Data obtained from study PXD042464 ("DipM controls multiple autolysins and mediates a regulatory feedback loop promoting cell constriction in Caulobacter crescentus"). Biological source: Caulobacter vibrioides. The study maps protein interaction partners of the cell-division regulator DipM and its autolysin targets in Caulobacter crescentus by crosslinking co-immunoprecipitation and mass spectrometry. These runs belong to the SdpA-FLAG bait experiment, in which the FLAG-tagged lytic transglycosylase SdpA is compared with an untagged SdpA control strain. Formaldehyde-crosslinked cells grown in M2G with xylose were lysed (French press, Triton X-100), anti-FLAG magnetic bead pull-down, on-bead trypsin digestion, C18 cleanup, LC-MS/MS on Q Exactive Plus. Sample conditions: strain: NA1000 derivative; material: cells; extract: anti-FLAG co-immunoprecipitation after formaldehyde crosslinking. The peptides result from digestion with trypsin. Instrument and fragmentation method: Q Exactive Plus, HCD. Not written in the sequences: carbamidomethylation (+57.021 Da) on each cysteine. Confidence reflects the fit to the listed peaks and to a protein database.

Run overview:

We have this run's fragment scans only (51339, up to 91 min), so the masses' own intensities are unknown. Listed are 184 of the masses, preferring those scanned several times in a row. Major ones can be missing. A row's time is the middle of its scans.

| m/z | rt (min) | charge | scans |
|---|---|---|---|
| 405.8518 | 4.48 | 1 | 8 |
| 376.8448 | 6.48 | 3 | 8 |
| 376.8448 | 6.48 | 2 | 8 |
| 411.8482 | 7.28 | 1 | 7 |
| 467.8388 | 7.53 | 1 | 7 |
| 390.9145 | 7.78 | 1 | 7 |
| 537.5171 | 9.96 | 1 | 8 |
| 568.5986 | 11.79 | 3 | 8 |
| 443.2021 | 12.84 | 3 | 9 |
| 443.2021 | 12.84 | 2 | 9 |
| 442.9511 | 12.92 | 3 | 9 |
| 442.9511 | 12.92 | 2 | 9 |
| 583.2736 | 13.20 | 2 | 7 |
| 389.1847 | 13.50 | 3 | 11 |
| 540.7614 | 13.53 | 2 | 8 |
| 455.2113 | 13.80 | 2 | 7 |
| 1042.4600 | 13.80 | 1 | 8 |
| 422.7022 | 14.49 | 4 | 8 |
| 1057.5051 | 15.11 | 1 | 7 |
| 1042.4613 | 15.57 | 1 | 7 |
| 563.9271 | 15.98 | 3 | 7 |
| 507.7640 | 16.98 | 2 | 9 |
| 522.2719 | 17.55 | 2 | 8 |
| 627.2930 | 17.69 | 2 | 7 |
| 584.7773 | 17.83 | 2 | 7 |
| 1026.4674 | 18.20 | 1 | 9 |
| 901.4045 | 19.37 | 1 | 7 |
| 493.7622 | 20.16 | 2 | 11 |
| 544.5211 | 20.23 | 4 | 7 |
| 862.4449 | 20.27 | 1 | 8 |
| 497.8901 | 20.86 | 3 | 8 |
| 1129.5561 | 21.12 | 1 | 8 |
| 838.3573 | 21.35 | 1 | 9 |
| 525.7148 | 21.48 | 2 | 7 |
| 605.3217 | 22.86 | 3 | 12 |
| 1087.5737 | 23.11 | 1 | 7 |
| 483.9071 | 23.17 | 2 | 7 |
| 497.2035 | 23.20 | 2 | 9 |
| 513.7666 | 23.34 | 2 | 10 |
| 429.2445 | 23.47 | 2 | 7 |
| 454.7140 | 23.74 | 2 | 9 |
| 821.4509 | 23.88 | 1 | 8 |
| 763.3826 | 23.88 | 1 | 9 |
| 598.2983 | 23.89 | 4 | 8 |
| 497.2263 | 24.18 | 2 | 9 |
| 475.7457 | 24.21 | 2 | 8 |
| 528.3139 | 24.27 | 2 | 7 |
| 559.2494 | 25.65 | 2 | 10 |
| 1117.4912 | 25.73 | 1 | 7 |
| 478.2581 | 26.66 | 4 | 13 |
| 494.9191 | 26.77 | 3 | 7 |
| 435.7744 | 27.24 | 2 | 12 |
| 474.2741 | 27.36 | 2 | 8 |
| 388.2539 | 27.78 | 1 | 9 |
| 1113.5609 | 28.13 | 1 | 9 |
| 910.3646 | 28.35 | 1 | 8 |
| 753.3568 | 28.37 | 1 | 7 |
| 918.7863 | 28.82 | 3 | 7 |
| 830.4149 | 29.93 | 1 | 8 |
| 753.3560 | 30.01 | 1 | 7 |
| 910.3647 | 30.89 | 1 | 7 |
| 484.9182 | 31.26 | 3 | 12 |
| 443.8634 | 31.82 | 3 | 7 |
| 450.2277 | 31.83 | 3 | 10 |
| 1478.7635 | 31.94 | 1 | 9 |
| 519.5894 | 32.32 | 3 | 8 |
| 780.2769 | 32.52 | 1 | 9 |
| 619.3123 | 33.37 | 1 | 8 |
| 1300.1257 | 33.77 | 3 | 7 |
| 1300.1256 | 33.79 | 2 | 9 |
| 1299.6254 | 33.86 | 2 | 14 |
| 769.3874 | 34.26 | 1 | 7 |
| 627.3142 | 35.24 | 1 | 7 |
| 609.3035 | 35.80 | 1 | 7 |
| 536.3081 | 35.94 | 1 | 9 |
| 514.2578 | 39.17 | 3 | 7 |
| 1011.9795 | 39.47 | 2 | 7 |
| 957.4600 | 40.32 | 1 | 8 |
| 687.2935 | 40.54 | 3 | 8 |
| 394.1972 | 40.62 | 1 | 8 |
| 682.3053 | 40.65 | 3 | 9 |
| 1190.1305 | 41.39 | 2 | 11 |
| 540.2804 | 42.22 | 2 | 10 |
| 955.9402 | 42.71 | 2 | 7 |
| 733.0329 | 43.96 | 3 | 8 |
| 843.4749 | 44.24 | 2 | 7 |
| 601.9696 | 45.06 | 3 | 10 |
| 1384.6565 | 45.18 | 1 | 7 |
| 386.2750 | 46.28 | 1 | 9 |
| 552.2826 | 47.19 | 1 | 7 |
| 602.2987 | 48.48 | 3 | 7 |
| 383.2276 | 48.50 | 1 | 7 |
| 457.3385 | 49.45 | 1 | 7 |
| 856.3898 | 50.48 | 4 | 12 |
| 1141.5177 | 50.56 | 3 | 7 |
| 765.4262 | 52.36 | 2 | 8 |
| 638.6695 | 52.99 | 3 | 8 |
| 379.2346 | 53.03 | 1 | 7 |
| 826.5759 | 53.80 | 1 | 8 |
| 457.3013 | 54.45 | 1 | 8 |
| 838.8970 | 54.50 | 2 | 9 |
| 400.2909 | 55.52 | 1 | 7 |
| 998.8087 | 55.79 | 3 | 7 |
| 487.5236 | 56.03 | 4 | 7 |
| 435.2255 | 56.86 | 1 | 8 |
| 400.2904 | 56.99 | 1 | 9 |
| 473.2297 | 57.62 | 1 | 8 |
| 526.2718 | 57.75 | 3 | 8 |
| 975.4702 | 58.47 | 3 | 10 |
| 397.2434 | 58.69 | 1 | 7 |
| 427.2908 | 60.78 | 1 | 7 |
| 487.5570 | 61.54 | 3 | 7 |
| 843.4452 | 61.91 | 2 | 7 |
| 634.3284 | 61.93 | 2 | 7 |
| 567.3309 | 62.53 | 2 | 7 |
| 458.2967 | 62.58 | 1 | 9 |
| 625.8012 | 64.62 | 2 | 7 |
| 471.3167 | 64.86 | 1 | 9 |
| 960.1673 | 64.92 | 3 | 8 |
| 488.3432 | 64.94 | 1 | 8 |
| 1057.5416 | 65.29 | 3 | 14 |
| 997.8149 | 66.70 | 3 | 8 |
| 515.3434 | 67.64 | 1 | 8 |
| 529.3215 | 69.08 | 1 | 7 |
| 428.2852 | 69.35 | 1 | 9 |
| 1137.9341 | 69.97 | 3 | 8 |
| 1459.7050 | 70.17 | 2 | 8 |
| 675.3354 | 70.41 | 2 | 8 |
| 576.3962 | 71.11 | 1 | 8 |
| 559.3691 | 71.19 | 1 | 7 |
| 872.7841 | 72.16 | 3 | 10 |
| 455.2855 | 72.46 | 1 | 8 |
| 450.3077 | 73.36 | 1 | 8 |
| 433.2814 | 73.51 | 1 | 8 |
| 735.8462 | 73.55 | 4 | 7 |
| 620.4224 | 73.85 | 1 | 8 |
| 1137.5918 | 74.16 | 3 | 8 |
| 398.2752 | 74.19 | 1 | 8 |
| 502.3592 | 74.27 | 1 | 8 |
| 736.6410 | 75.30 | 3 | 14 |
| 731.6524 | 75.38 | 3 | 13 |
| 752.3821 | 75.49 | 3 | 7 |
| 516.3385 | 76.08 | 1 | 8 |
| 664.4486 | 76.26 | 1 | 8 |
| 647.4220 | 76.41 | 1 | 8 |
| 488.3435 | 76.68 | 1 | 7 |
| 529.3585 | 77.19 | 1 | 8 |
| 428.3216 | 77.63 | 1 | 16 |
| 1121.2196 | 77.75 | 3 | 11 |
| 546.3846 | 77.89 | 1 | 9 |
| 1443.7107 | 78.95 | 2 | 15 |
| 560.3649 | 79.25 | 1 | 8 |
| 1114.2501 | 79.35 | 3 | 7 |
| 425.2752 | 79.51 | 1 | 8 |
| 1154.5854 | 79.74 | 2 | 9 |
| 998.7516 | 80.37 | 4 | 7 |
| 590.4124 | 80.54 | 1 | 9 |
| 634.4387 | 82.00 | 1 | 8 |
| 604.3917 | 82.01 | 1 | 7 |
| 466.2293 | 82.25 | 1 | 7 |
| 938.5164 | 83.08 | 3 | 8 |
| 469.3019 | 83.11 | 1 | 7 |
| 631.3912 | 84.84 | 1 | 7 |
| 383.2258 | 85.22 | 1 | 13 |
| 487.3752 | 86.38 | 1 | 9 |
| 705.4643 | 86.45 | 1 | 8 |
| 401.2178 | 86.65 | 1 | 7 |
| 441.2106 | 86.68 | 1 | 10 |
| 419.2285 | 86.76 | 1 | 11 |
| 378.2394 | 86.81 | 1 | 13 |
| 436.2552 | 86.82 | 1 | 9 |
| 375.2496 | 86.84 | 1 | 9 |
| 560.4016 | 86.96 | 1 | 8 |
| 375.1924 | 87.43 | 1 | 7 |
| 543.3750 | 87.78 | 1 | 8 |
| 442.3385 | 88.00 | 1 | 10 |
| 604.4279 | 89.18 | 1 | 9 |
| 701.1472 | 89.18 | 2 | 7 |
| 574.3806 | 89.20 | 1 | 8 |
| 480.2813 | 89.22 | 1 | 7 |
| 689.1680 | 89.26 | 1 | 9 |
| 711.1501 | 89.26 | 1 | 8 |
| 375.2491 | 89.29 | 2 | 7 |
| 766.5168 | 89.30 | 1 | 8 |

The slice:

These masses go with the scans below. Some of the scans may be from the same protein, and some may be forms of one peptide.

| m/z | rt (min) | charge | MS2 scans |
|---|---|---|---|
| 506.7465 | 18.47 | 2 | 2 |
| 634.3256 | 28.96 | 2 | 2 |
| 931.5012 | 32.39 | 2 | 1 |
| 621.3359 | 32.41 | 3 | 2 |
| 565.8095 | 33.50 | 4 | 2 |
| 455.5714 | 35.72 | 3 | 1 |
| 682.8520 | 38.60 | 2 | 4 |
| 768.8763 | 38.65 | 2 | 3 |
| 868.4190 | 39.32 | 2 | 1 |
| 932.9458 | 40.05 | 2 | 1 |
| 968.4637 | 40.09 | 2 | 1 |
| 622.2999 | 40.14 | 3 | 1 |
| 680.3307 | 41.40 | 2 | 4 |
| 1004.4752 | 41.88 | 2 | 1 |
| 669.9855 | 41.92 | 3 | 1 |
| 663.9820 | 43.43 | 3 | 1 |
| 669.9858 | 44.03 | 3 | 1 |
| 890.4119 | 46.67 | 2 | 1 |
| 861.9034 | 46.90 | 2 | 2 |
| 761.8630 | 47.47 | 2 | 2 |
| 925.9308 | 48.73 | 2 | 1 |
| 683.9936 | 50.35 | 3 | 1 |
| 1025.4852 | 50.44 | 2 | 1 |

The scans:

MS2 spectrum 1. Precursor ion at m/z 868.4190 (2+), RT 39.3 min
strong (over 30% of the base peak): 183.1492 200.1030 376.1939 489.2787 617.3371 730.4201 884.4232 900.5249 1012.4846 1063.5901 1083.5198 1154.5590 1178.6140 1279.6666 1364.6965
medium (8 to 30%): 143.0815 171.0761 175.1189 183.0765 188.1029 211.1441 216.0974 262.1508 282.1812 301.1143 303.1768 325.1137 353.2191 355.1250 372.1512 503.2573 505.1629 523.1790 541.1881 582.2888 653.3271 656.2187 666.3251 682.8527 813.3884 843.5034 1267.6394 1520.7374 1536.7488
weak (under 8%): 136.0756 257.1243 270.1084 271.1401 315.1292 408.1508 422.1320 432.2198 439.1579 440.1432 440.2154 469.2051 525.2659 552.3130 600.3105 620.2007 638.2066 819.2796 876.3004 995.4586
Peptide: AQGDPIAAQAFYAEGAR (0.90)
From: Soluble lytic murein transglycosylase SdpA (sdpA, A0A0H3C7P1)
Labelled peaks: y1 175.1189; y3 303.1768; y4 432.2198; y5 503.2573; y6 666.3251; y7 813.3884; y8 884.4232; y9 1012.4846; y10 1083.5198; y11 1154.5590; y12 1267.6394; y13 1364.6965; y13++ 682.8527; y15 1536.7488; b2 200.1030; b3 257.1243; b4 372.1512; b5 469.2051; b6 582.2888; b7 653.3271; y9-NH3 995.4586; b2-NH3 183.0765; b4-NH3 355.1250; internal-AA 143.0815; internal-PI-CO 183.1492; internal-PI 211.1441; internal-GDP 270.1084; internal-AAQ 271.1401; internal-PIA 282.1812; internal-QGD 301.1143; internal-PIAA 353.2191; internal-PIAAQA 552.3130; Y immonium 136.0756

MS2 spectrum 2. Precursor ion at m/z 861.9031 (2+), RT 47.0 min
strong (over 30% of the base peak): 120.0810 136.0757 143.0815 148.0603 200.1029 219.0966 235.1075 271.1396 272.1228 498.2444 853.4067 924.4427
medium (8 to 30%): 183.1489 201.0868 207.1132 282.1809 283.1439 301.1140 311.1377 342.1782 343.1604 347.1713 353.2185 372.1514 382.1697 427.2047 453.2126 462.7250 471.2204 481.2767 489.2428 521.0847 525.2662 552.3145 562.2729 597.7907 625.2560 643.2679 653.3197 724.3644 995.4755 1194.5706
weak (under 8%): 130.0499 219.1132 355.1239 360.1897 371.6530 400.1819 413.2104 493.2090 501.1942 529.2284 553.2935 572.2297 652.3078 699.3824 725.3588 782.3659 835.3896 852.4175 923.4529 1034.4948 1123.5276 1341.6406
Peptide: AAEAQGDPIAAQAFYAE (0.99)
From: Soluble lytic murein transglycosylase SdpA (sdpA, A0A0H3C7P1)
Labelled peaks: y1 148.0603; y2 219.0966; y4 529.2284; b2 143.0815; b3 272.1228; b4 343.1604; b5 471.2204; b7 643.2679; b9 853.4067; b10 924.4427; b11 995.4755; b12 1123.5276; b13 1194.5706; b14 1341.6406; y1-H2O 130.0499; y2-H2O 201.0868; b5-H2O 453.2126; b7-H2O 625.2560; b9-H2O 835.3896; internal-AQ 200.1029; internal-YA-CO 207.1132; internal-AF 219.1132; internal-YA 235.1075; internal-AAQ 271.1396; internal-PIA 282.1809; internal-FY-CO 283.1439; internal-QGD 301.1140; internal-FY 311.1377; internal-AAQA 342.1782; internal-QAF 347.1713; internal-PIAA 353.2185; internal-AQGD 372.1514; internal-AEAQ 400.1819; internal-PIAAQ 481.2767; internal-PIAAQA 552.3145; F immonium 120.0810; Y immonium 136.0757

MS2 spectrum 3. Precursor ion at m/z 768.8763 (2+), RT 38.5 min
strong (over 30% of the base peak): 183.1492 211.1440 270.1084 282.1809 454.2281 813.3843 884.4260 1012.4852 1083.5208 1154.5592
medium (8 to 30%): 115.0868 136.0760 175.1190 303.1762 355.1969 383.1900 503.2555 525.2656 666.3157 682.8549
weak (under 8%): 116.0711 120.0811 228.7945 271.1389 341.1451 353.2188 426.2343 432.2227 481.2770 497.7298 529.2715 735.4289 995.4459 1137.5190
Relative to scan 1, the neutral mass is about 199.09 Da lighter. Shared peaks include that scan's y5, y6, y7, y8, y9, y10, y11 and y13++.
Peptide: GDPIAAQAFYAEGAR (0.99)
From: Soluble lytic murein transglycosylase SdpA (sdpA, A0A0H3C7P1)
Labelled peaks: y1 175.1190; y3 303.1762; y4 432.2227; y5 503.2555; y6 666.3157; y7 813.3843; y8 884.4260; y9 1012.4852; y10 1083.5208; y11 1154.5592; y13++ 682.8549; b3 270.1084; b4 383.1900; b5 454.2281; b6 525.2656; y9-NH3 995.4459; y11-NH3 1137.5190; a4 355.1969; a5 426.2343; internal-PI-CO 183.1492; internal-PI 211.1440; internal-AAQ 271.1389; internal-PIA 282.1809; internal-PIAA 353.2188; internal-PIAAQ 481.2770; F immonium 120.0811; Y immonium 136.0760

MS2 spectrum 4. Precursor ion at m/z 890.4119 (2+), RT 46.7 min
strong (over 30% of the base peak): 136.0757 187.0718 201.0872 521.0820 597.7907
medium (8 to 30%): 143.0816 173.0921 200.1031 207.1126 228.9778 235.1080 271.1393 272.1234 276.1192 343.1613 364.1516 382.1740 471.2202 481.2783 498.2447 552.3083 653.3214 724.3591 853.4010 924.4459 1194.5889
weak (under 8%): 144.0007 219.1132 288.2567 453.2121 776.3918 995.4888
Against scan 2, the neutral mass is about 57.02 Da heavier. Shared peaks include that scan's b2, b3, b4, b5, b9, b10, b11 and b13. Moved by the same mass: scan 2's y2 to 276.1192 (y3 here).
Peptide: AAEAQGDPIAAQAFYAEG (0.99)
From: Soluble lytic murein transglycosylase SdpA (sdpA, A0A0H3C7P1)
Labelled peaks: y3 276.1192; b2 143.0816; b3 272.1234; b4 343.1613; b5 471.2202; b9 853.4010; b10 924.4459; b11 995.4888; b13 1194.5889; y2-H2O 187.0718; b5-H2O 453.2121; internal-AE-CO 173.0921; internal-AQ 200.1031; internal-AE 201.0872; internal-YA-CO 207.1126; internal-AF 219.1132; internal-YA 235.1080; internal-AAQ 271.1393; internal-YAE 364.1516; internal-AFY 382.1740; internal-PIAAQ 481.2783; Y immonium 136.0757

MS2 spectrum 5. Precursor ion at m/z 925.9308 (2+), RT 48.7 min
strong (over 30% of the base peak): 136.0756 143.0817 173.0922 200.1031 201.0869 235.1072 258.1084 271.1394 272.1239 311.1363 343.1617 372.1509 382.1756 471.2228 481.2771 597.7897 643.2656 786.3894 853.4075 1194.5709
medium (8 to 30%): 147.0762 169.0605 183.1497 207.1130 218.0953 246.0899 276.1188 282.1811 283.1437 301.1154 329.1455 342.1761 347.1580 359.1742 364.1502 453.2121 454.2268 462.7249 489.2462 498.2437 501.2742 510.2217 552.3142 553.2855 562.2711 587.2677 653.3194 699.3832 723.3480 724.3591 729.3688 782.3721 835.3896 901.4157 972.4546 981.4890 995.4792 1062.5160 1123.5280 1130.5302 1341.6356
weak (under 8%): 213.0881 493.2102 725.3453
Against scan 4, the neutral mass is about 71.04 Da heavier. Recurring here: scan 4's b2, b3, b4, b5, b9, b11 and b13. Shifted by that mass: that scan's y3 to 347.1580 (y4 here).
Peptide: AAEAQGDPIAAQAFYAEGA (0.99)
From: Soluble lytic murein transglycosylase SdpA (sdpA, A0A0H3C7P1)
Labelled peaks: y2 147.0762; y3 276.1188; y4 347.1580; y5 510.2217; b2 143.0817; b3 272.1239; b4 343.1617; b5 471.2228; b7 643.2656; b9 853.4075; b11 995.4792; b12 1123.5280; b13 1194.5709; b14 1341.6356; y3-H2O 258.1084; y4-H2O 329.1455; b5-H2O 453.2121; b9-H2O 835.3896; internal-AAQ 271.1394; internal-PIA 282.1811; internal-QGD 301.1154; internal-AAQA 342.1761; internal-YAE 364.1502; internal-AQGD 372.1509; internal-AFY 382.1756; internal-PIAAQ 481.2771; internal-PIAAQA 552.3142; Y immonium 136.0756

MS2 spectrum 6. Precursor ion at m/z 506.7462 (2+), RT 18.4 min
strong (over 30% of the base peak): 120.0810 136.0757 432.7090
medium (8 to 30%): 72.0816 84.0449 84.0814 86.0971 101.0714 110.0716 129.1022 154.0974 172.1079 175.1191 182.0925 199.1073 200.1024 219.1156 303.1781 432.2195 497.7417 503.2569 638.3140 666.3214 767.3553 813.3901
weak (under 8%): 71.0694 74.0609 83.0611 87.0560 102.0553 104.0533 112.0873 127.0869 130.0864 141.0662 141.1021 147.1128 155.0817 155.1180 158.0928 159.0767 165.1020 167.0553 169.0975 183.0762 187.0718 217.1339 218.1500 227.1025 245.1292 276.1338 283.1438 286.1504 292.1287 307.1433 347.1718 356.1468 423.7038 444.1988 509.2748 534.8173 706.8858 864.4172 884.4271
Compared with scan 3, this peptide measures about 524.26 Da lighter. Shared peaks include that scan's y1, y3, y4, y5, y6, y7 and y8.
Peptide: QAFYAEGAR (0.99)
From: Soluble lytic murein transglycosylase SdpA (sdpA, A0A0H3C7P1)
Labelled peaks: y1 175.1191; y3 303.1781; y4 432.2195; y5 503.2569; y6 666.3214; y7 813.3901; y8 884.4271; b2 200.1024; b3 347.1718; y1-NH3 158.0928; y3-NH3 286.1504; b2-H2O 182.0925; b2-NH3 183.0762; a1 101.0714; a2 172.1079; precursor-H2O++ 497.7417; internal-EG-CO 159.0767; internal-EG 187.0718; E-H2O immonium 84.0449; E immonium 102.0553; R-NH3 immonium 112.0873; F immonium 120.0810; Y immonium 136.0757

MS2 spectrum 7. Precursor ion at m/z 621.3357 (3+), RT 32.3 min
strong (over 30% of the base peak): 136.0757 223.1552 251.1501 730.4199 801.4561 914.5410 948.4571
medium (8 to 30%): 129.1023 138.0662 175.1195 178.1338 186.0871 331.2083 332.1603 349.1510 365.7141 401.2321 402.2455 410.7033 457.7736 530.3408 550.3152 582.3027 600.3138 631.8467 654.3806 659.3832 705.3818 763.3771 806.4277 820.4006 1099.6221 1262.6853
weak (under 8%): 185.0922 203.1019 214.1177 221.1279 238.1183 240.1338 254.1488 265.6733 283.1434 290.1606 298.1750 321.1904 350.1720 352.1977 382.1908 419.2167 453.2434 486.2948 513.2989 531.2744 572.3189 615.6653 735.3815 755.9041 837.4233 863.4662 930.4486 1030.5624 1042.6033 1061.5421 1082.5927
Peptide: HITTFYGQLAAEKAGVR (0.99)
From: Soluble lytic murein transglycosylase SdpA (sdpA, A0A0H3C7P1)
Labelled peaks: y1 175.1195; y3 331.2083; y4 402.2455; y5 530.3408; y5++ 265.6733; y6 659.3832; y7 730.4199; y7++ 365.7141; y8 801.4561; y8++ 401.2321; y9 914.5410; y9++ 457.7736; y10 1042.6033; y11 1099.6221; y11++ 550.3152; y12 1262.6853; y12++ 631.8467; y13++ 705.3818; y14++ 755.9041; y15++ 806.4277; b2 251.1501; b3 352.1977; b4 453.2434; b5 600.3138; b6 763.3771; b6++ 382.1908; b7 820.4006; b7++ 410.7033; b8 948.4571; b9 1061.5421; b9++ 531.2744; y6-H2O++ 321.1904; y11-NH3 1082.5927; b5-H2O 582.3027; b8-H2O 930.4486; a2 223.1552; a5 572.3189; a6 735.3815; precursor-NH3+++ 615.6653; internal-TT-H2O 185.0922; internal-GQ 186.0871; internal-TT 203.1019; internal-TTF-H2O 332.1603; internal-YGQ 349.1510; internal-TTF 350.1720; Y immonium 136.0757

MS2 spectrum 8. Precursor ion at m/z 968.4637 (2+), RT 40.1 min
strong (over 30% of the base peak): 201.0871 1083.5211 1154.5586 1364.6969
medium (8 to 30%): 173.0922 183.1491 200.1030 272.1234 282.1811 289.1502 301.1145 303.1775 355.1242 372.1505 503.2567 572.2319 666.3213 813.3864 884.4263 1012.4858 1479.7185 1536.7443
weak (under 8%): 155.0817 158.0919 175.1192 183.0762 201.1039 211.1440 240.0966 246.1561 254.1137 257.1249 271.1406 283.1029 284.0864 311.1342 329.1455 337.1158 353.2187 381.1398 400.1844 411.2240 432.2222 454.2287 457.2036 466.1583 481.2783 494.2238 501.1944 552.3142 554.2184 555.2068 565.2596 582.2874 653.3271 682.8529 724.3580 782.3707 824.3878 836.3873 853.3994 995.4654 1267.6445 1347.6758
Against scan 1, this peptide measures about 200.09 Da heavier. Recurring here: that scan's y8, y9, y10, y11, y12, y13, y13++ and y15. Moved by the same mass: scan 1's b2 to 400.1844 (b4 here), b3 to 457.2036 (b5 here), b4 to 572.2319 (b6 here), b6 to 782.3707 (b8 here), b7 to 853.3994 (b9 here).
Peptide: AEAQGDPIAAQAFYAEGAR (0.99)
From: Soluble lytic murein transglycosylase SdpA (sdpA, A0A0H3C7P1)
Labelled peaks: y1 175.1192; y2 246.1561; y3 303.1775; y4 432.2222; y5 503.2567; y6 666.3213; y7 813.3864; y8 884.4263; y9 1012.4858; y10 1083.5211; y11 1154.5586; y12 1267.6445; y13 1364.6969; y13++ 682.8529; y14 1479.7185; y15 1536.7443; b2 201.0871; b3 272.1234; b4 400.1844; b5 457.2036; b6 572.2319; b8 782.3707; b9 853.3994; y1-NH3 158.0919; y9-NH3 995.4654; y13-NH3 1347.6758; y16-NH3++ 824.3878; b2-H2O 183.0762; b3-H2O 254.1137; b6-H2O 554.2184; b6-NH3 555.2068; a2 173.0922; internal-PI-CO 183.1491; internal-AQ 200.1030; internal-PI 211.1440; internal-AQG 257.1249; internal-AAQ 271.1406; internal-PIA 282.1811; internal-QGD 301.1145; internal-EAQ-H2O 311.1342; internal-EAQ 329.1455; internal-PIAA 353.2187; internal-AQGD 372.1505; internal-PIAAQ 481.2783; internal-PIAAQA 552.3142; internal-AQ isotope 201.1039

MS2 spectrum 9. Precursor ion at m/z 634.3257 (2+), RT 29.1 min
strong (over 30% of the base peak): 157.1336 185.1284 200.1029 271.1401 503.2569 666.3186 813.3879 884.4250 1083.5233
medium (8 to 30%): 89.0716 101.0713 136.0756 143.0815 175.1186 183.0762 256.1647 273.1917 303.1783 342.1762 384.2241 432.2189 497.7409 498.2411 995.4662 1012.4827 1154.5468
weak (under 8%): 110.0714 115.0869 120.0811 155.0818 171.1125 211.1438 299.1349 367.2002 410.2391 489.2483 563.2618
Against scan 6, the neutral mass is about 255.16 Da heavier. The peaks in common include that scan's y1, y3, y4, y5, y6, y7 and y8.
Peptide: IAAQAFYAEGAR (0.99)
From: Soluble lytic murein transglycosylase SdpA (sdpA, A0A0H3C7P1)
Labelled peaks: y1 175.1186; y3 303.1783; y4 432.2189; y5 503.2569; y6 666.3186; y7 813.3879; y8 884.4250; y9 1012.4827; y10 1083.5233; y11 1154.5468; b2 185.1284; b3 256.1647; b4 384.2241; y9-NH3 995.4662; y9-H2O++ 497.7409; b4-NH3 367.2002; a2 157.1336; internal-AA-CO 115.0869; internal-AA 143.0815; internal-AQ 200.1029; internal-AAQ 271.1401; internal-AAQA 342.1762; Q immonium 101.0713; F immonium 120.0811; Y immonium 136.0756; y9-H2O++ isotope 498.2411

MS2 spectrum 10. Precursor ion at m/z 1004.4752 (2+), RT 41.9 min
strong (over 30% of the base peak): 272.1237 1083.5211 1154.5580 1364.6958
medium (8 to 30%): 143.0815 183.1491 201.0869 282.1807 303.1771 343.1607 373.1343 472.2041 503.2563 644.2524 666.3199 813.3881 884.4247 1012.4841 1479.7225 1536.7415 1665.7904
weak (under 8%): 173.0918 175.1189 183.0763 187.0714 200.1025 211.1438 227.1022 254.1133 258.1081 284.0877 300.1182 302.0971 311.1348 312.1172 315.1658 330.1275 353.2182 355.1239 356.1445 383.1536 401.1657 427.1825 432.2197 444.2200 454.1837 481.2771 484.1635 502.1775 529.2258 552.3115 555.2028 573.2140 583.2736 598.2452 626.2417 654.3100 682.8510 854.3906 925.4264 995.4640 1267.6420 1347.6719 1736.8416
Relative to scan 8, the neutral mass is about 72.02 Da heavier. Recurring here: that scan's y9, y10, y11, y12, y13, y13++, y14 and y15. Shifted by that mass: scan 8's b4 to 472.2041 (b5 here), b5 to 529.2258 (b6 here), b6 to 644.2524 (b7 here), b8 to 854.3906 (b9 here), b9 to 925.4264 (b10 here).
Peptide: AAEAQ(+0.98)GDPIAAQAFYAEGAR (0.99)
From: Soluble lytic murein transglycosylase SdpA (sdpA, A0A0H3C7P1)
Labelled peaks: y1 175.1189; y3 303.1771; y4 432.2197; y5 503.2563; y6 666.3199; y7 813.3881; y8 884.4247; y9 1012.4841; y10 1083.5211; y11 1154.5580; y12 1267.6420; y13 1364.6958; y13++ 682.8510; y14 1479.7225; y15 1536.7415; y16 1665.7904; b2 143.0815; b3 272.1237; b4 343.1607; b5 472.2041; b6 529.2258; b7 644.2524; b9 854.3906; b10 925.4264; y13-NH3 1347.6719; b3-H2O 254.1133; b7-H2O 626.2417; a4 315.1658; precursor-H2O++ 995.4640; internal-AE-CO 173.0918; internal-AE-H2O 183.0763; internal-PI-CO 183.1491; internal-Q(+0.98)G 187.0714; internal-AQ 200.1025; internal-AE 201.0869; internal-PI 211.1438; internal-AQ(+0.98)G 258.1081; internal-PIA 282.1807; internal-Q(+0.98)GD 302.0971; internal-EAQ(+0.98)-H2O 312.1172; internal-EAQ(+0.98) 330.1275; internal-PIAA 353.2182; internal-AQ(+0.98)GD 373.1343; internal-AEAQ(+0.98) 401.1657; internal-PIAAQ 481.2771; internal-PIAAQA 552.3115

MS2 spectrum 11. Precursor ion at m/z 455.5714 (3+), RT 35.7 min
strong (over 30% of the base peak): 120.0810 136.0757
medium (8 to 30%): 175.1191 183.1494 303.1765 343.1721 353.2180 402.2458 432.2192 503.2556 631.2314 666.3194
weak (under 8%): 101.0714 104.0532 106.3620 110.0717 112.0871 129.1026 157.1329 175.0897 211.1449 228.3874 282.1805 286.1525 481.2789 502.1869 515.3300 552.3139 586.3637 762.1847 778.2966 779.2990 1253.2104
Against scan 9, the neutral mass is about 97.06 Da heavier. Shared peaks include that scan's y1, y3, y4, y5 and y6. Shifted by that mass: that scan's b2 to 282.1805 (b3 here), b3 to 353.2180 (b4 here), b4 to 481.2789 (b5 here).
Peptide: PIAAQAFYAEGAR (0.99)
From: Soluble lytic murein transglycosylase SdpA (sdpA, A0A0H3C7P1)
Labelled peaks: y1 175.1191; y3 303.1765; y4 432.2192; y5 503.2556; y6 666.3194; b2 211.1449; b3 282.1805; b4 353.2180; b5 481.2789; b6 552.3139; y3-NH3 286.1525; a2 183.1494; Q immonium 101.0714; R-NH3 immonium 112.0871; F immonium 120.0810; Y immonium 136.0757

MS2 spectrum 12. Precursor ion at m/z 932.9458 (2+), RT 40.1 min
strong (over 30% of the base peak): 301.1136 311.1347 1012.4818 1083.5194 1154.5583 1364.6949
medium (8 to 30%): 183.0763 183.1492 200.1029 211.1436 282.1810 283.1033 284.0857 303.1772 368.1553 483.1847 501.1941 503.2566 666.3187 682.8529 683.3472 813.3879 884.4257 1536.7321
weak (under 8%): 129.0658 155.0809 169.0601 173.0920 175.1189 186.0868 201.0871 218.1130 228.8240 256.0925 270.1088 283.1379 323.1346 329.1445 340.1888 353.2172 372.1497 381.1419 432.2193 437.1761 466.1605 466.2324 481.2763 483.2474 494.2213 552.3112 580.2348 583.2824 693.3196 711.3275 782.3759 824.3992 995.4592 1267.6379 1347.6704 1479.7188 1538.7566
Relative to scan 8, this peptide measures about 71.04 Da lighter. Shared peaks include that scan's y9, y10, y11, y12, y13, y13++, y14 and y15. Moved by the same mass: scan 8's b3 to 201.0871 (b2 here), b4 to 329.1445 (b3 here), b6 to 501.1941 (b5 here), b8 to 711.3275 (b7 here).
Peptide: EAQGDPIAAQAFYAEGAR (0.99)
From: Soluble lytic murein transglycosylase SdpA (sdpA, A0A0H3C7P1)
Labelled peaks: y1 175.1189; y3 303.1772; y4 432.2193; y5 503.2566; y6 666.3187; y7 813.3879; y8 884.4257; y9 1012.4818; y10 1083.5194; y11 1154.5583; y12 1267.6379; y13 1364.6949; y13++ 682.8529; y14 1479.7188; y15 1536.7321; b2 201.0871; b3 329.1445; b5 501.1941; b7 711.3275; y9-NH3 995.4592; y13-NH3 1347.6704; b2-H2O 183.0763; b3-H2O 311.1347; b4-H2O 368.1553; b5-H2O 483.1847; b6-H2O 580.2348; b7-H2O 693.3196; a2 173.0920; internal-GA 129.0658; internal-PI-CO 183.1492; internal-QG 186.0868; internal-AQ 200.1029; internal-PI 211.1436; internal-GDP 270.1088; internal-PIA 282.1810; internal-QGD 301.1136; internal-PIAA 353.2172; internal-AQGD 372.1497; internal-PIAAQ 481.2763; internal-PIAAQA 552.3112

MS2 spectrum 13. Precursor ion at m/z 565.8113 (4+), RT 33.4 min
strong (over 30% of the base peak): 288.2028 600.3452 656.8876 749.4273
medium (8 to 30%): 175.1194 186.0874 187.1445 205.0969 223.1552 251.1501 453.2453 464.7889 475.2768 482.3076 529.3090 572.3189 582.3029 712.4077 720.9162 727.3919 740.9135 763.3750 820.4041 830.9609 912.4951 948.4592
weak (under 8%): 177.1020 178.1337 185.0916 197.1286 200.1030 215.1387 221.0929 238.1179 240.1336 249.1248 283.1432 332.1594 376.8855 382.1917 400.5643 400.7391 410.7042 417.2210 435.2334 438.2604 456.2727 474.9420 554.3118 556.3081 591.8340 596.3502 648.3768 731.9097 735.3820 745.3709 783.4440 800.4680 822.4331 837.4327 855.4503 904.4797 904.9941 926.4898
Relative to scan 7, the neutral mass is about 398.23 Da heavier. Shared peaks include that scan's b2, b4, b6, b6++, b7, b7++, b8 and y1. Moved by the same mass, divided by the ion's charge: that scan's y4 to 800.4680 (y7 here), y5++ to 464.7889 (y8++ here), y8++ to 600.3452 (y11++ here), y9++ to 656.8876 (y12++ here), y11++ to 749.4273 (y14++ here).
Peptide: HITTFYGQLAAEKAGVREIR (0.99)
From: Soluble lytic murein transglycosylase SdpA (sdpA, A0A0H3C7P1)
Labelled peaks: y1 175.1194; y2 288.2028; y7 800.4680; y7++ 400.7391; y8++ 464.7889; y9++ 529.3090; y10+++ 376.8855; y11++ 600.3452; y11+++ 400.5643; y12++ 656.8876; y12+++ 438.2604; y13++ 720.9162; y14++ 749.4273; y15++ 830.9609; y15+++ 554.3118; y16++ 904.4797; b2 251.1501; b4 453.2453; b6 763.3750; b6++ 382.1917; b7 820.4041; b7++ 410.7042; b8 948.4592; y6-NH3 712.4077; y7-NH3 783.4440; y8-NH3++ 456.2727; y10-NH3++ 556.3081; y11-NH3++ 591.8340; y12-NH3++ 648.3768; y14-NH3++ 740.9135; b4-H2O 435.2334; b5-H2O 582.3029; b6-H2O 745.3709; a2 223.1552; a6 735.3820; internal-GQ 186.0874; internal-IT-CO 187.1445; internal-IT-H2O 197.1286; internal-IT 215.1387; internal-YG 221.0929; internal-TF 249.1248

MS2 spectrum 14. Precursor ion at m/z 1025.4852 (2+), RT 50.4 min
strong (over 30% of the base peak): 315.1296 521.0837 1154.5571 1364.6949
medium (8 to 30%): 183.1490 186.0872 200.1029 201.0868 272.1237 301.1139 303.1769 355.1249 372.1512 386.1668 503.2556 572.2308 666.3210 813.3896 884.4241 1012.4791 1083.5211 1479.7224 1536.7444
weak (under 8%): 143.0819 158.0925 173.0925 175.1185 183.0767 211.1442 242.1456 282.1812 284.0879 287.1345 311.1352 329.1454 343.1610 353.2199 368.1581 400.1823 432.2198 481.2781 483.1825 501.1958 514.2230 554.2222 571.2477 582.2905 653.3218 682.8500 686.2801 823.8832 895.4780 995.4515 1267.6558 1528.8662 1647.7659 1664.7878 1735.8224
Relative to scan 10, the neutral mass is about 42.02 Da heavier. Shared peaks include that scan's y8, y9, y10, y11, y13, y13++, y14 and y15. Moved by the same mass: scan 10's b5 to 514.2230, b6 to 571.2477, b7 to 686.2801.
Peptide: (+43.01)-AAEAQGDPIAAQAFYAEGAR (0.80)
From: Soluble lytic murein transglycosylase SdpA (sdpA, A0A0H3C7P1), if the peptide is right
Labelled peaks: y1 175.1185; y3 303.1769; y4 432.2198; y5 503.2556; y6 666.3210; y7 813.3896; y8 884.4241; y9 1012.4791; y10 1083.5211; y11 1154.5571; y13 1364.6949; y13++ 682.8500; y14 1479.7224; y15 1536.7444; y16 1664.7878; b2 186.0872; b3 315.1296; b4 386.1668; b5 514.2230; b6 571.2477; b7 686.2801; y9-NH3 995.4515; y16-NH3 1647.7659; b4-H2O 368.1581; b6-NH3 554.2222; a2 158.0925; a3 287.1345; internal-AA 143.0819; internal-AE-CO 173.0925; internal-AE-H2O 183.0767; internal-PI-CO 183.1490; internal-AQ 200.1029; internal-AE 201.0868; internal-PI 211.1442; internal-AEA 272.1237; internal-PIA 282.1812; internal-QGD 301.1139; internal-EAQ-H2O 311.1352; internal-EAQ 329.1454; internal-PIAA 353.2199; internal-AQGD 372.1512; internal-AEAQ 400.1823; internal-PIAAQ 481.2781

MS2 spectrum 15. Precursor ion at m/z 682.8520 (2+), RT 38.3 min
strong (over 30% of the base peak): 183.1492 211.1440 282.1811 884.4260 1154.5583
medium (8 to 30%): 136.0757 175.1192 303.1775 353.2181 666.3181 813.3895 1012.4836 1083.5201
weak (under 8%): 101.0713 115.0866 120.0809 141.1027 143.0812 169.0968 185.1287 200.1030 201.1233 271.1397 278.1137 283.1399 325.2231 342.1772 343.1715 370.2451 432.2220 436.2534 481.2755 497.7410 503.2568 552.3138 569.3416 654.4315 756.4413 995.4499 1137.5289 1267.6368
Same neutral mass as scan 11, in a different charge state, but 3 min later. Shared peaks include that scan's b4, b5, b6, y1, y3, y4, y5 and y6.
Peptide: PIAAQAFYAEGAR (0.99)
From: Soluble lytic murein transglycosylase SdpA (sdpA, A0A0H3C7P1)
Labelled peaks: y1 175.1192; y3 303.1775; y4 432.2220; y5 503.2568; y6 666.3181; y7 813.3895; y8 884.4260; y9 1012.4836; y10 1083.5201; y11 1154.5583; y12 1267.6368; b2 211.1440; b3 282.1811; b4 353.2181; b5 481.2755; b6 552.3138; y9-NH3 995.4499; y9-H2O++ 497.7410; y11-NH3 1137.5289; a2 183.1492; a4 325.2231; internal-AA-CO 115.0866; internal-AA 143.0812; internal-IA 185.1287; internal-AQ 200.1030; internal-AAQ 271.1397; internal-AAQA 342.1772; Q immonium 101.0713; F immonium 120.0809; Y immonium 136.0757

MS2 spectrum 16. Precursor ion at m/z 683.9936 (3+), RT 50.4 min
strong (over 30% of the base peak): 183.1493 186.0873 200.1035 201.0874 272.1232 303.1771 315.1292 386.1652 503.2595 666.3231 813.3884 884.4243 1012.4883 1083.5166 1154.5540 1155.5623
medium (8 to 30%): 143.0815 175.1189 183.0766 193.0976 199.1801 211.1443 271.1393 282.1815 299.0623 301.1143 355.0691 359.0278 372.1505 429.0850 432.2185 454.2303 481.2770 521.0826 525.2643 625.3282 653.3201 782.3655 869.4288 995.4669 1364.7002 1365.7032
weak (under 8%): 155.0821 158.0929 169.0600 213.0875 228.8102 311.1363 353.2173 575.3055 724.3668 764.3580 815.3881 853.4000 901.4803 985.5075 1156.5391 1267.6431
Compared with scan 10, the neutral mass is about 42.02 Da heavier. Shared peaks include scan 10's y6, y7, y8, y9, y10, y11, y12 and y13.
Peptide: (+43.01)-AAEAQGDPIAAQAFYAEGAR (0.85)
From: Soluble lytic murein transglycosylase SdpA (sdpA, A0A0H3C7P1)
Labelled peaks: y1 175.1189; y3 303.1771; y4 432.2185; y5 503.2595; y6 666.3231; y7 813.3884; y8 884.4243; y9 1012.4883; y10 1083.5166; y11 1154.5540; y12 1267.6431; y13 1364.7002; b2 186.0873; b3 315.1292; b4 386.1652; y9-NH3 995.4669; y12-H2O++ 625.3282; a2 158.0929; internal-AA 143.0815; internal-AE-H2O 183.0766; internal-PI-CO 183.1493; internal-AQ 200.1035; internal-AE 201.0874; internal-PI 211.1443; internal-DP 213.0875; internal-AAQ 271.1393; internal-AEA 272.1232; internal-PIA 282.1815; internal-QGD 301.1143; internal-FY 311.1363; internal-PIAA 353.2173; internal-AQGD 372.1505; internal-PIAAQ 481.2770; y11 isotope 1155.5623; y13 isotope 1365.7032

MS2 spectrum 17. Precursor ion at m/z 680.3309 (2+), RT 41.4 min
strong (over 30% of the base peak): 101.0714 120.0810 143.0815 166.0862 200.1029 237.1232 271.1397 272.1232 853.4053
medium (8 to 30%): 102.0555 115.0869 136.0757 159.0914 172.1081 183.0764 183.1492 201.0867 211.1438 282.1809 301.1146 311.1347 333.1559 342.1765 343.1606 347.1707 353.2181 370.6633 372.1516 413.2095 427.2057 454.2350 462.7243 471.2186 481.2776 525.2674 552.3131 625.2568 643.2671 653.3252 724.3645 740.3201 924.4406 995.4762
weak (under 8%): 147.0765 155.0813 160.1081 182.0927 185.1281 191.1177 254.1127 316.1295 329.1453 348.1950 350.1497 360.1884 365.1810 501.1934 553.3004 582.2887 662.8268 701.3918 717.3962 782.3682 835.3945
Compared with scan 2, the neutral mass is about 363.14 Da lighter. Recurring here: scan 2's b2, b3, b4, b5, b7, b9, b10 and b11. Moved by the same mass: that scan's y4 to 166.0862 (y1 here).
Peptide: AAEAQGDPIAAQAF (0.99)
From: Soluble lytic murein transglycosylase SdpA (sdpA, A0A0H3C7P1)
Labelled peaks: y1 166.0862; y2 237.1232; y3 365.1810; y7 717.3962; b2 143.0815; b3 272.1232; b4 343.1606; b5 471.2186; b7 643.2671; b8 740.3201; b9 853.4053; b10 924.4406; b11 995.4762; y3-H2O 347.1707; b3-H2O 254.1127; b7-H2O 625.2568; b9-H2O 835.3945; a2 115.0869; internal-AQ-CO 172.1081; internal-AE-H2O 183.0764; internal-PI-CO 183.1492; internal-IA 185.1281; internal-AQ 200.1029; internal-AE 201.0867; internal-PI 211.1438; internal-AAQ 271.1397; internal-PIA 282.1809; internal-QGD 301.1146; internal-EAQ-H2O 311.1347; internal-EAQ 329.1453; internal-AAQA 342.1765; internal-PIAA 353.2181; internal-AQGD 372.1516; internal-PIAAQ 481.2776; internal-PIAAQA 552.3131; Q immonium 101.0714; E immonium 102.0555; F immonium 120.0810

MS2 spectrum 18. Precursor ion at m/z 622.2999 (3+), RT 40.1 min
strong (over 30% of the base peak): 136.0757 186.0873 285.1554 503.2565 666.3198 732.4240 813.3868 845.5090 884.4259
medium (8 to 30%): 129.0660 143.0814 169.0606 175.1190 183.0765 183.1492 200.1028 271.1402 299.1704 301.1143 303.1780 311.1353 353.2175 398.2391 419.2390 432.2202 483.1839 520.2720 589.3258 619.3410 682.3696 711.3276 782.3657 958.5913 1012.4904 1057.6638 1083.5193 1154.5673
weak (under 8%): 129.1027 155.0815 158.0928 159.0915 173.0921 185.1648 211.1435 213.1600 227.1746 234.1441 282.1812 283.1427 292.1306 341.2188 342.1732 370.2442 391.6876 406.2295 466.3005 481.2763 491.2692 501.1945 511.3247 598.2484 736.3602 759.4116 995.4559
Same neutral mass as scan 12, at another charge and at about the same time. The peaks in common include scan 12's y4, y5, y6, y7, y8, y9, y10 and y11.
Peptide: EAQGDPIAAQAFYAEGAR (0.99)
From: Soluble lytic murein transglycosylase SdpA (sdpA, A0A0H3C7P1)
Labelled peaks: y1 175.1190; y3 303.1780; y4 432.2202; y5 503.2565; y6 666.3198; y7 813.3868; y8 884.4259; y9 1012.4904; y10 1083.5193; y11 1154.5673; b5 501.1945; b6 598.2484; b7 711.3276; b8 782.3657; y1-NH3 158.0928; y9-NH3 995.4559; b2-H2O 183.0765; b3-H2O 311.1353; b5-H2O 483.1839; a2 173.0921; internal-AAQ 271.1402; internal-PIA 282.1812; internal-QGD 301.1143; internal-PIAA 353.2175; internal-PIAAQ 481.2763; Y immonium 136.0757

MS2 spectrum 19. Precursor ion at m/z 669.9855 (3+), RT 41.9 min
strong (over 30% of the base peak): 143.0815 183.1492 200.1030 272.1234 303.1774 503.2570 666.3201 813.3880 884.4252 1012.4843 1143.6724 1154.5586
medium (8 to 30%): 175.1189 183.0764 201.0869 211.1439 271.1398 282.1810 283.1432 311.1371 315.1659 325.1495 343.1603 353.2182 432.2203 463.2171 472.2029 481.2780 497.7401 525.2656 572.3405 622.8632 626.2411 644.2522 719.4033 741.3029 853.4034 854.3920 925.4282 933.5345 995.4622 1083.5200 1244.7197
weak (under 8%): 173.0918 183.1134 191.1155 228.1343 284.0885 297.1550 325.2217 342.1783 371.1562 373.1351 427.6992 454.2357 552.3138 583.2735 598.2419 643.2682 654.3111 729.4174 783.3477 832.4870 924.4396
Same neutral mass as scan 10, at another charge and at about the same time. The peaks in common include scan 10's y4, y5, y6, y7, y8, y9, y10 and y11.
Peptide: AAEAQ(+0.98)GDPIAAQAFYAEGAR (0.98)
From: Soluble lytic murein transglycosylase SdpA (sdpA, A0A0H3C7P1)
Labelled peaks: y1 175.1189; y3 303.1774; y4 432.2203; y5 503.2570; y6 666.3201; y7 813.3880; y8 884.4252; y9 1012.4843; y10 1083.5200; y11 1154.5586; b2 143.0815; b3 272.1234; b4 343.1603; b5 472.2029; b7 644.2522; b8 741.3029; b9 854.3920; b10 925.4282; y9-NH3 995.4622; y9-H2O++ 497.7401; y18-H2O++ 924.4396; b4-H2O 325.1495; b7-H2O 626.2411; a4 315.1659; internal-AE-CO 173.0918; internal-AE-H2O 183.0764; internal-PI-CO 183.1492; internal-AQ 200.1030; internal-AE 201.0869; internal-PI 211.1439; internal-AAQ 271.1398; internal-PIA 282.1810; internal-FY-CO 283.1432; internal-FY 311.1371; internal-AAQA 342.1783; internal-PIAA 353.2182; internal-AQ(+0.98)GD 373.1351; internal-PIAAQ 481.2780; internal-PIAAQA 552.3138

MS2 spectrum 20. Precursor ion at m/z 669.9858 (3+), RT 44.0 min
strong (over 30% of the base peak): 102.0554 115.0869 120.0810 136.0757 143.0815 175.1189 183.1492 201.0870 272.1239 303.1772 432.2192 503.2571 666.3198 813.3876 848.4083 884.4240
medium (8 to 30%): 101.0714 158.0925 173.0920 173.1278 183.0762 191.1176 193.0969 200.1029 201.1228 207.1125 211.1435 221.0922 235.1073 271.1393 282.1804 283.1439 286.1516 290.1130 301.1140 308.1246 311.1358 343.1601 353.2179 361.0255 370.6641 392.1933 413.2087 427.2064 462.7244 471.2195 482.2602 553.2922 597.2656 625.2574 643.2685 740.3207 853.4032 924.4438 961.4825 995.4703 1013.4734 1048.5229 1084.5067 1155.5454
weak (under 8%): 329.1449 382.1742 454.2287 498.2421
The same neutral mass as scan 10, in a different charge state, but 2 min later. A modification may sit on another residue here, which would move the fragments between the two sites. Recurring here: scan 10's b4, y1, y3, y4, y5, y6, y7 and y8.
Peptide: AAEAQGDPIAAQ(+0.98)AFYAEGAR (0.99)
From: Soluble lytic murein transglycosylase SdpA (sdpA, A0A0H3C7P1)
Labelled peaks: y1 175.1189; y3 303.1772; y4 432.2192; y5 503.2571; y6 666.3198; y7 813.3876; y8 884.4240; y9 1013.4734; y10 1084.5067; y11 1155.5454; b2 143.0815; b3 272.1239; b4 343.1601; b5 471.2195; b7 643.2685; b8 740.3207; b9 853.4032; b10 924.4438; b11 995.4703; y1-NH3 158.0925; y3-NH3 286.1516; b7-H2O 625.2574; a2 115.0869; internal-AE-CO 173.0920; internal-AE-H2O 183.0762; internal-PI-CO 183.1492; internal-AQ 200.1029; internal-AE 201.0870; internal-YA-CO 207.1125; internal-PI 211.1435; internal-YA 235.1073; internal-PIA 282.1804; internal-QGD 301.1140; internal-EAQ-H2O 311.1358; internal-EAQ 329.1449; internal-PIAA 353.2179; internal-AFY 382.1742; internal-PIAAQ(+0.98) 482.2602; Q immonium 101.0714; E immonium 102.0554; F immonium 120.0810; Y immonium 136.0757

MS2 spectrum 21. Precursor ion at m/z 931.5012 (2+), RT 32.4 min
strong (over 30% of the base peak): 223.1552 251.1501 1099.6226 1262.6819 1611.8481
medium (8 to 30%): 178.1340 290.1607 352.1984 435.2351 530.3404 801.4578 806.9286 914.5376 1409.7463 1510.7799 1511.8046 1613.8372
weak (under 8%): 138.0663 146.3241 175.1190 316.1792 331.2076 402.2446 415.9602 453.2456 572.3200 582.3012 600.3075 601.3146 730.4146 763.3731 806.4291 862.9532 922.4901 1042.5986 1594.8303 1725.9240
Same neutral mass as scan 7, at another charge and at about the same time. Recurring here: that scan's y5, y7, y8, y9, y10, y11, y12 and y15++.
Peptide: HITTFYGQLAAEKAGVR (0.99)
From: Soluble lytic murein transglycosylase SdpA (sdpA, A0A0H3C7P1)
Labelled peaks: y1 175.1190; y3 331.2076; y4 402.2446; y5 530.3404; y7 730.4146; y8 801.4578; y9 914.5376; y10 1042.5986; y11 1099.6226; y12 1262.6819; y13 1409.7463; y14 1510.7799; y15 1611.8481; y15++ 806.4291; b2 251.1501; b3 352.1984; b4 453.2456; b5 600.3075; b6 763.3731; y15-NH3 1594.8303; b4-H2O 435.2351; b5-H2O 582.3012; a2 223.1552; a5 572.3200; precursor-H2O++ 922.4901

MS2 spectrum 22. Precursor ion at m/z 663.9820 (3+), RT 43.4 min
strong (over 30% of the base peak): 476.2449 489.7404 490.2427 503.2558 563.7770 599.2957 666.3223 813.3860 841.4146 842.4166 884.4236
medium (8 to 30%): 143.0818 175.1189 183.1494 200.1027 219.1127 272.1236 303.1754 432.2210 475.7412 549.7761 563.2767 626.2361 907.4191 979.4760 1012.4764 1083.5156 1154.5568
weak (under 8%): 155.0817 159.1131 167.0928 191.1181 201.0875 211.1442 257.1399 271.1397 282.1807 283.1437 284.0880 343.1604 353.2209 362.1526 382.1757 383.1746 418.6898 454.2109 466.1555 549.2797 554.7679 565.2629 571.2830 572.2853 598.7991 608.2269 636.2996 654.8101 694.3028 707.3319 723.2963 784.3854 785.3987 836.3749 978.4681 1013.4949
Compared with scan 19, this peptide measures about 18.01 Da lighter. Recurring here: that scan's y4, y5, y6, y7, y8, y9, y10 and y11. Shifted by that mass: scan 19's b7 to 626.2361, b8 to 723.2963, b9 to 836.3749, b10 to 907.4191.
Peptide: AAEAQ(-17.03)GDPIAAQAFYAEGAR (0.70)
From: Soluble lytic murein transglycosylase SdpA (sdpA, A0A0H3C7P1), if the peptide is right
Labelled peaks: y1 175.1189; y3 303.1754; y4 432.2210; y5 503.2558; y6 666.3223; y7 813.3860; y8 884.4236; y9 1012.4764; y10 1083.5156; y11 1154.5568; b2 143.0818; b3 272.1236; b4 343.1604; b7 626.2361; b8 723.2963; b9 836.3749; b10 907.4191; b11 978.4681; b7-H2O 608.2269; internal-AAQ 271.1397; internal-PIA 282.1807; internal-Q(-17.03)GD 284.0880; internal-AFY 382.1757

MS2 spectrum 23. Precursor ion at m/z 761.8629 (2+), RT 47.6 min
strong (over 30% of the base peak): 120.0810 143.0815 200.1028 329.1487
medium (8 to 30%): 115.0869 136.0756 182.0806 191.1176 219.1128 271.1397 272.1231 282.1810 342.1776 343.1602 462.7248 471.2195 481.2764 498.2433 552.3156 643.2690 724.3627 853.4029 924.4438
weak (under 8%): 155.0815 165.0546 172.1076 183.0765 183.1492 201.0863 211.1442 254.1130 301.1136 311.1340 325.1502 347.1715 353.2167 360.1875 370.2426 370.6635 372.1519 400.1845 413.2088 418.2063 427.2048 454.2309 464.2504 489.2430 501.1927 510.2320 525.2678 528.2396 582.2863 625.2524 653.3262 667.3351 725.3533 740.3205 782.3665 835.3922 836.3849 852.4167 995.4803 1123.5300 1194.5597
Relative to scan 17, this peptide measures about 163.06 Da heavier. The peaks in common include that scan's b3, b4, b5, b7, b8, b9, b10 and b11. Moved by the same mass: that scan's y1 to 329.1487 (y2 here), y2 to 400.1845 (y3 here).
Peptide: AAEAQGDPIAAQAFY (0.99)
From: Soluble lytic murein transglycosylase SdpA (sdpA, A0A0H3C7P1)
Labelled peaks: y1 182.0806; y2 329.1487; y3 400.1845; b2 143.0815; b3 272.1231; b4 343.1602; b5 471.2195; b6 528.2396; b7 643.2690; b8 740.3205; b9 853.4029; b10 924.4438; b11 995.4803; b12 1123.5300; b13 1194.5597; b3-H2O 254.1130; b4-H2O 325.1502; b6-H2O 510.2320; b7-H2O 625.2524; b9-H2O 835.3922; b9-NH3 836.3849; a2 115.0869; internal-AQ-CO 172.1076; internal-AE-H2O 183.0765; internal-PI-CO 183.1492; internal-AF-CO 191.1176; internal-AQ 200.1028; internal-AE 201.0863; internal-PI 211.1442; internal-AF 219.1128; internal-AAQ 271.1397; internal-PIA 282.1810; internal-QGD 301.1136; internal-AAQA 342.1776; internal-QAF 347.1715; internal-PIAA 353.2167; internal-AQGD 372.1519; internal-AQAF 418.2063; internal-PIAAQ 481.2764; internal-PIAAQA 552.3156; F immonium 120.0810; Y immonium 136.0756

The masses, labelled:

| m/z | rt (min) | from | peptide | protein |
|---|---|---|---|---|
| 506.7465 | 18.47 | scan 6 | QAFYAEGAR | sdpA |
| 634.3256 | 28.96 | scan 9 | IAAQAFYAEGAR | sdpA |
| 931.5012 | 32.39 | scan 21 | HITTFYGQLAAEKAGVR | sdpA |
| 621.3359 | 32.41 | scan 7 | HITTFYGQLAAEKAGVR | sdpA |
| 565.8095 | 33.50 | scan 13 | HITTFYGQLAAEKAGVREIR | sdpA |
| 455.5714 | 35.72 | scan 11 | PIAAQAFYAEGAR | sdpA |
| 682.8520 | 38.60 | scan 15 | PIAAQAFYAEGAR | sdpA |
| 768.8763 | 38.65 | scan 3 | GDPIAAQAFYAEGAR | sdpA |
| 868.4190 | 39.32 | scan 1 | AQGDPIAAQAFYAEGAR | sdpA |
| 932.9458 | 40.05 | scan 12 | EAQGDPIAAQAFYAEGAR | sdpA |
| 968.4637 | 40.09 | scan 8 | AEAQGDPIAAQAFYAEGAR | sdpA |
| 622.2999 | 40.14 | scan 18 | EAQGDPIAAQAFYAEGAR | sdpA |
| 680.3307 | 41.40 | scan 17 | AAEAQGDPIAAQAF | sdpA |
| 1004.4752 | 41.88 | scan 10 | AAEAQ(+0.98)GDPIAAQAFYAEGAR | sdpA |
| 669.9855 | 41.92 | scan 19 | AAEAQ(+0.98)GDPIAAQAFYAEGAR | sdpA |
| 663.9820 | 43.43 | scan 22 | AAEAQ(-17.03)GDPIAAQAFYAEGAR (uncertain) | sdpA, if the peptide is right |
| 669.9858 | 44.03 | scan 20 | AAEAQGDPIAAQ(+0.98)AFYAEGAR | sdpA |
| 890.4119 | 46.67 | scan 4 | AAEAQGDPIAAQAFYAEG | sdpA |
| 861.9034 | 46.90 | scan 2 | AAEAQGDPIAAQAFYAE | sdpA |
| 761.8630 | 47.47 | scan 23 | AAEAQGDPIAAQAFY | sdpA |
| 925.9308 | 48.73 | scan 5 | AAEAQGDPIAAQAFYAEGA | sdpA |
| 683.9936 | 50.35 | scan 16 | (+43.01)-AAEAQGDPIAAQAFYAEGAR | sdpA |
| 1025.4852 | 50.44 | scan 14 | (+43.01)-AAEAQGDPIAAQAFYAEGAR (uncertain) | sdpA, if the peptide is right |

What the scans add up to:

- Scans 1, 2, 3, 4, 5, 6, 7, 8, 9, 10, 11, 12, 13, 15, 16, 17, 18, 19, 20, 21 and 23: 15 peptides of Soluble lytic murein transglycosylase SdpA (sdpA, A0A0H3C7P1). These scans cover residues 386-425 of its 699 residues. Scans 14 and 22 may belong here too.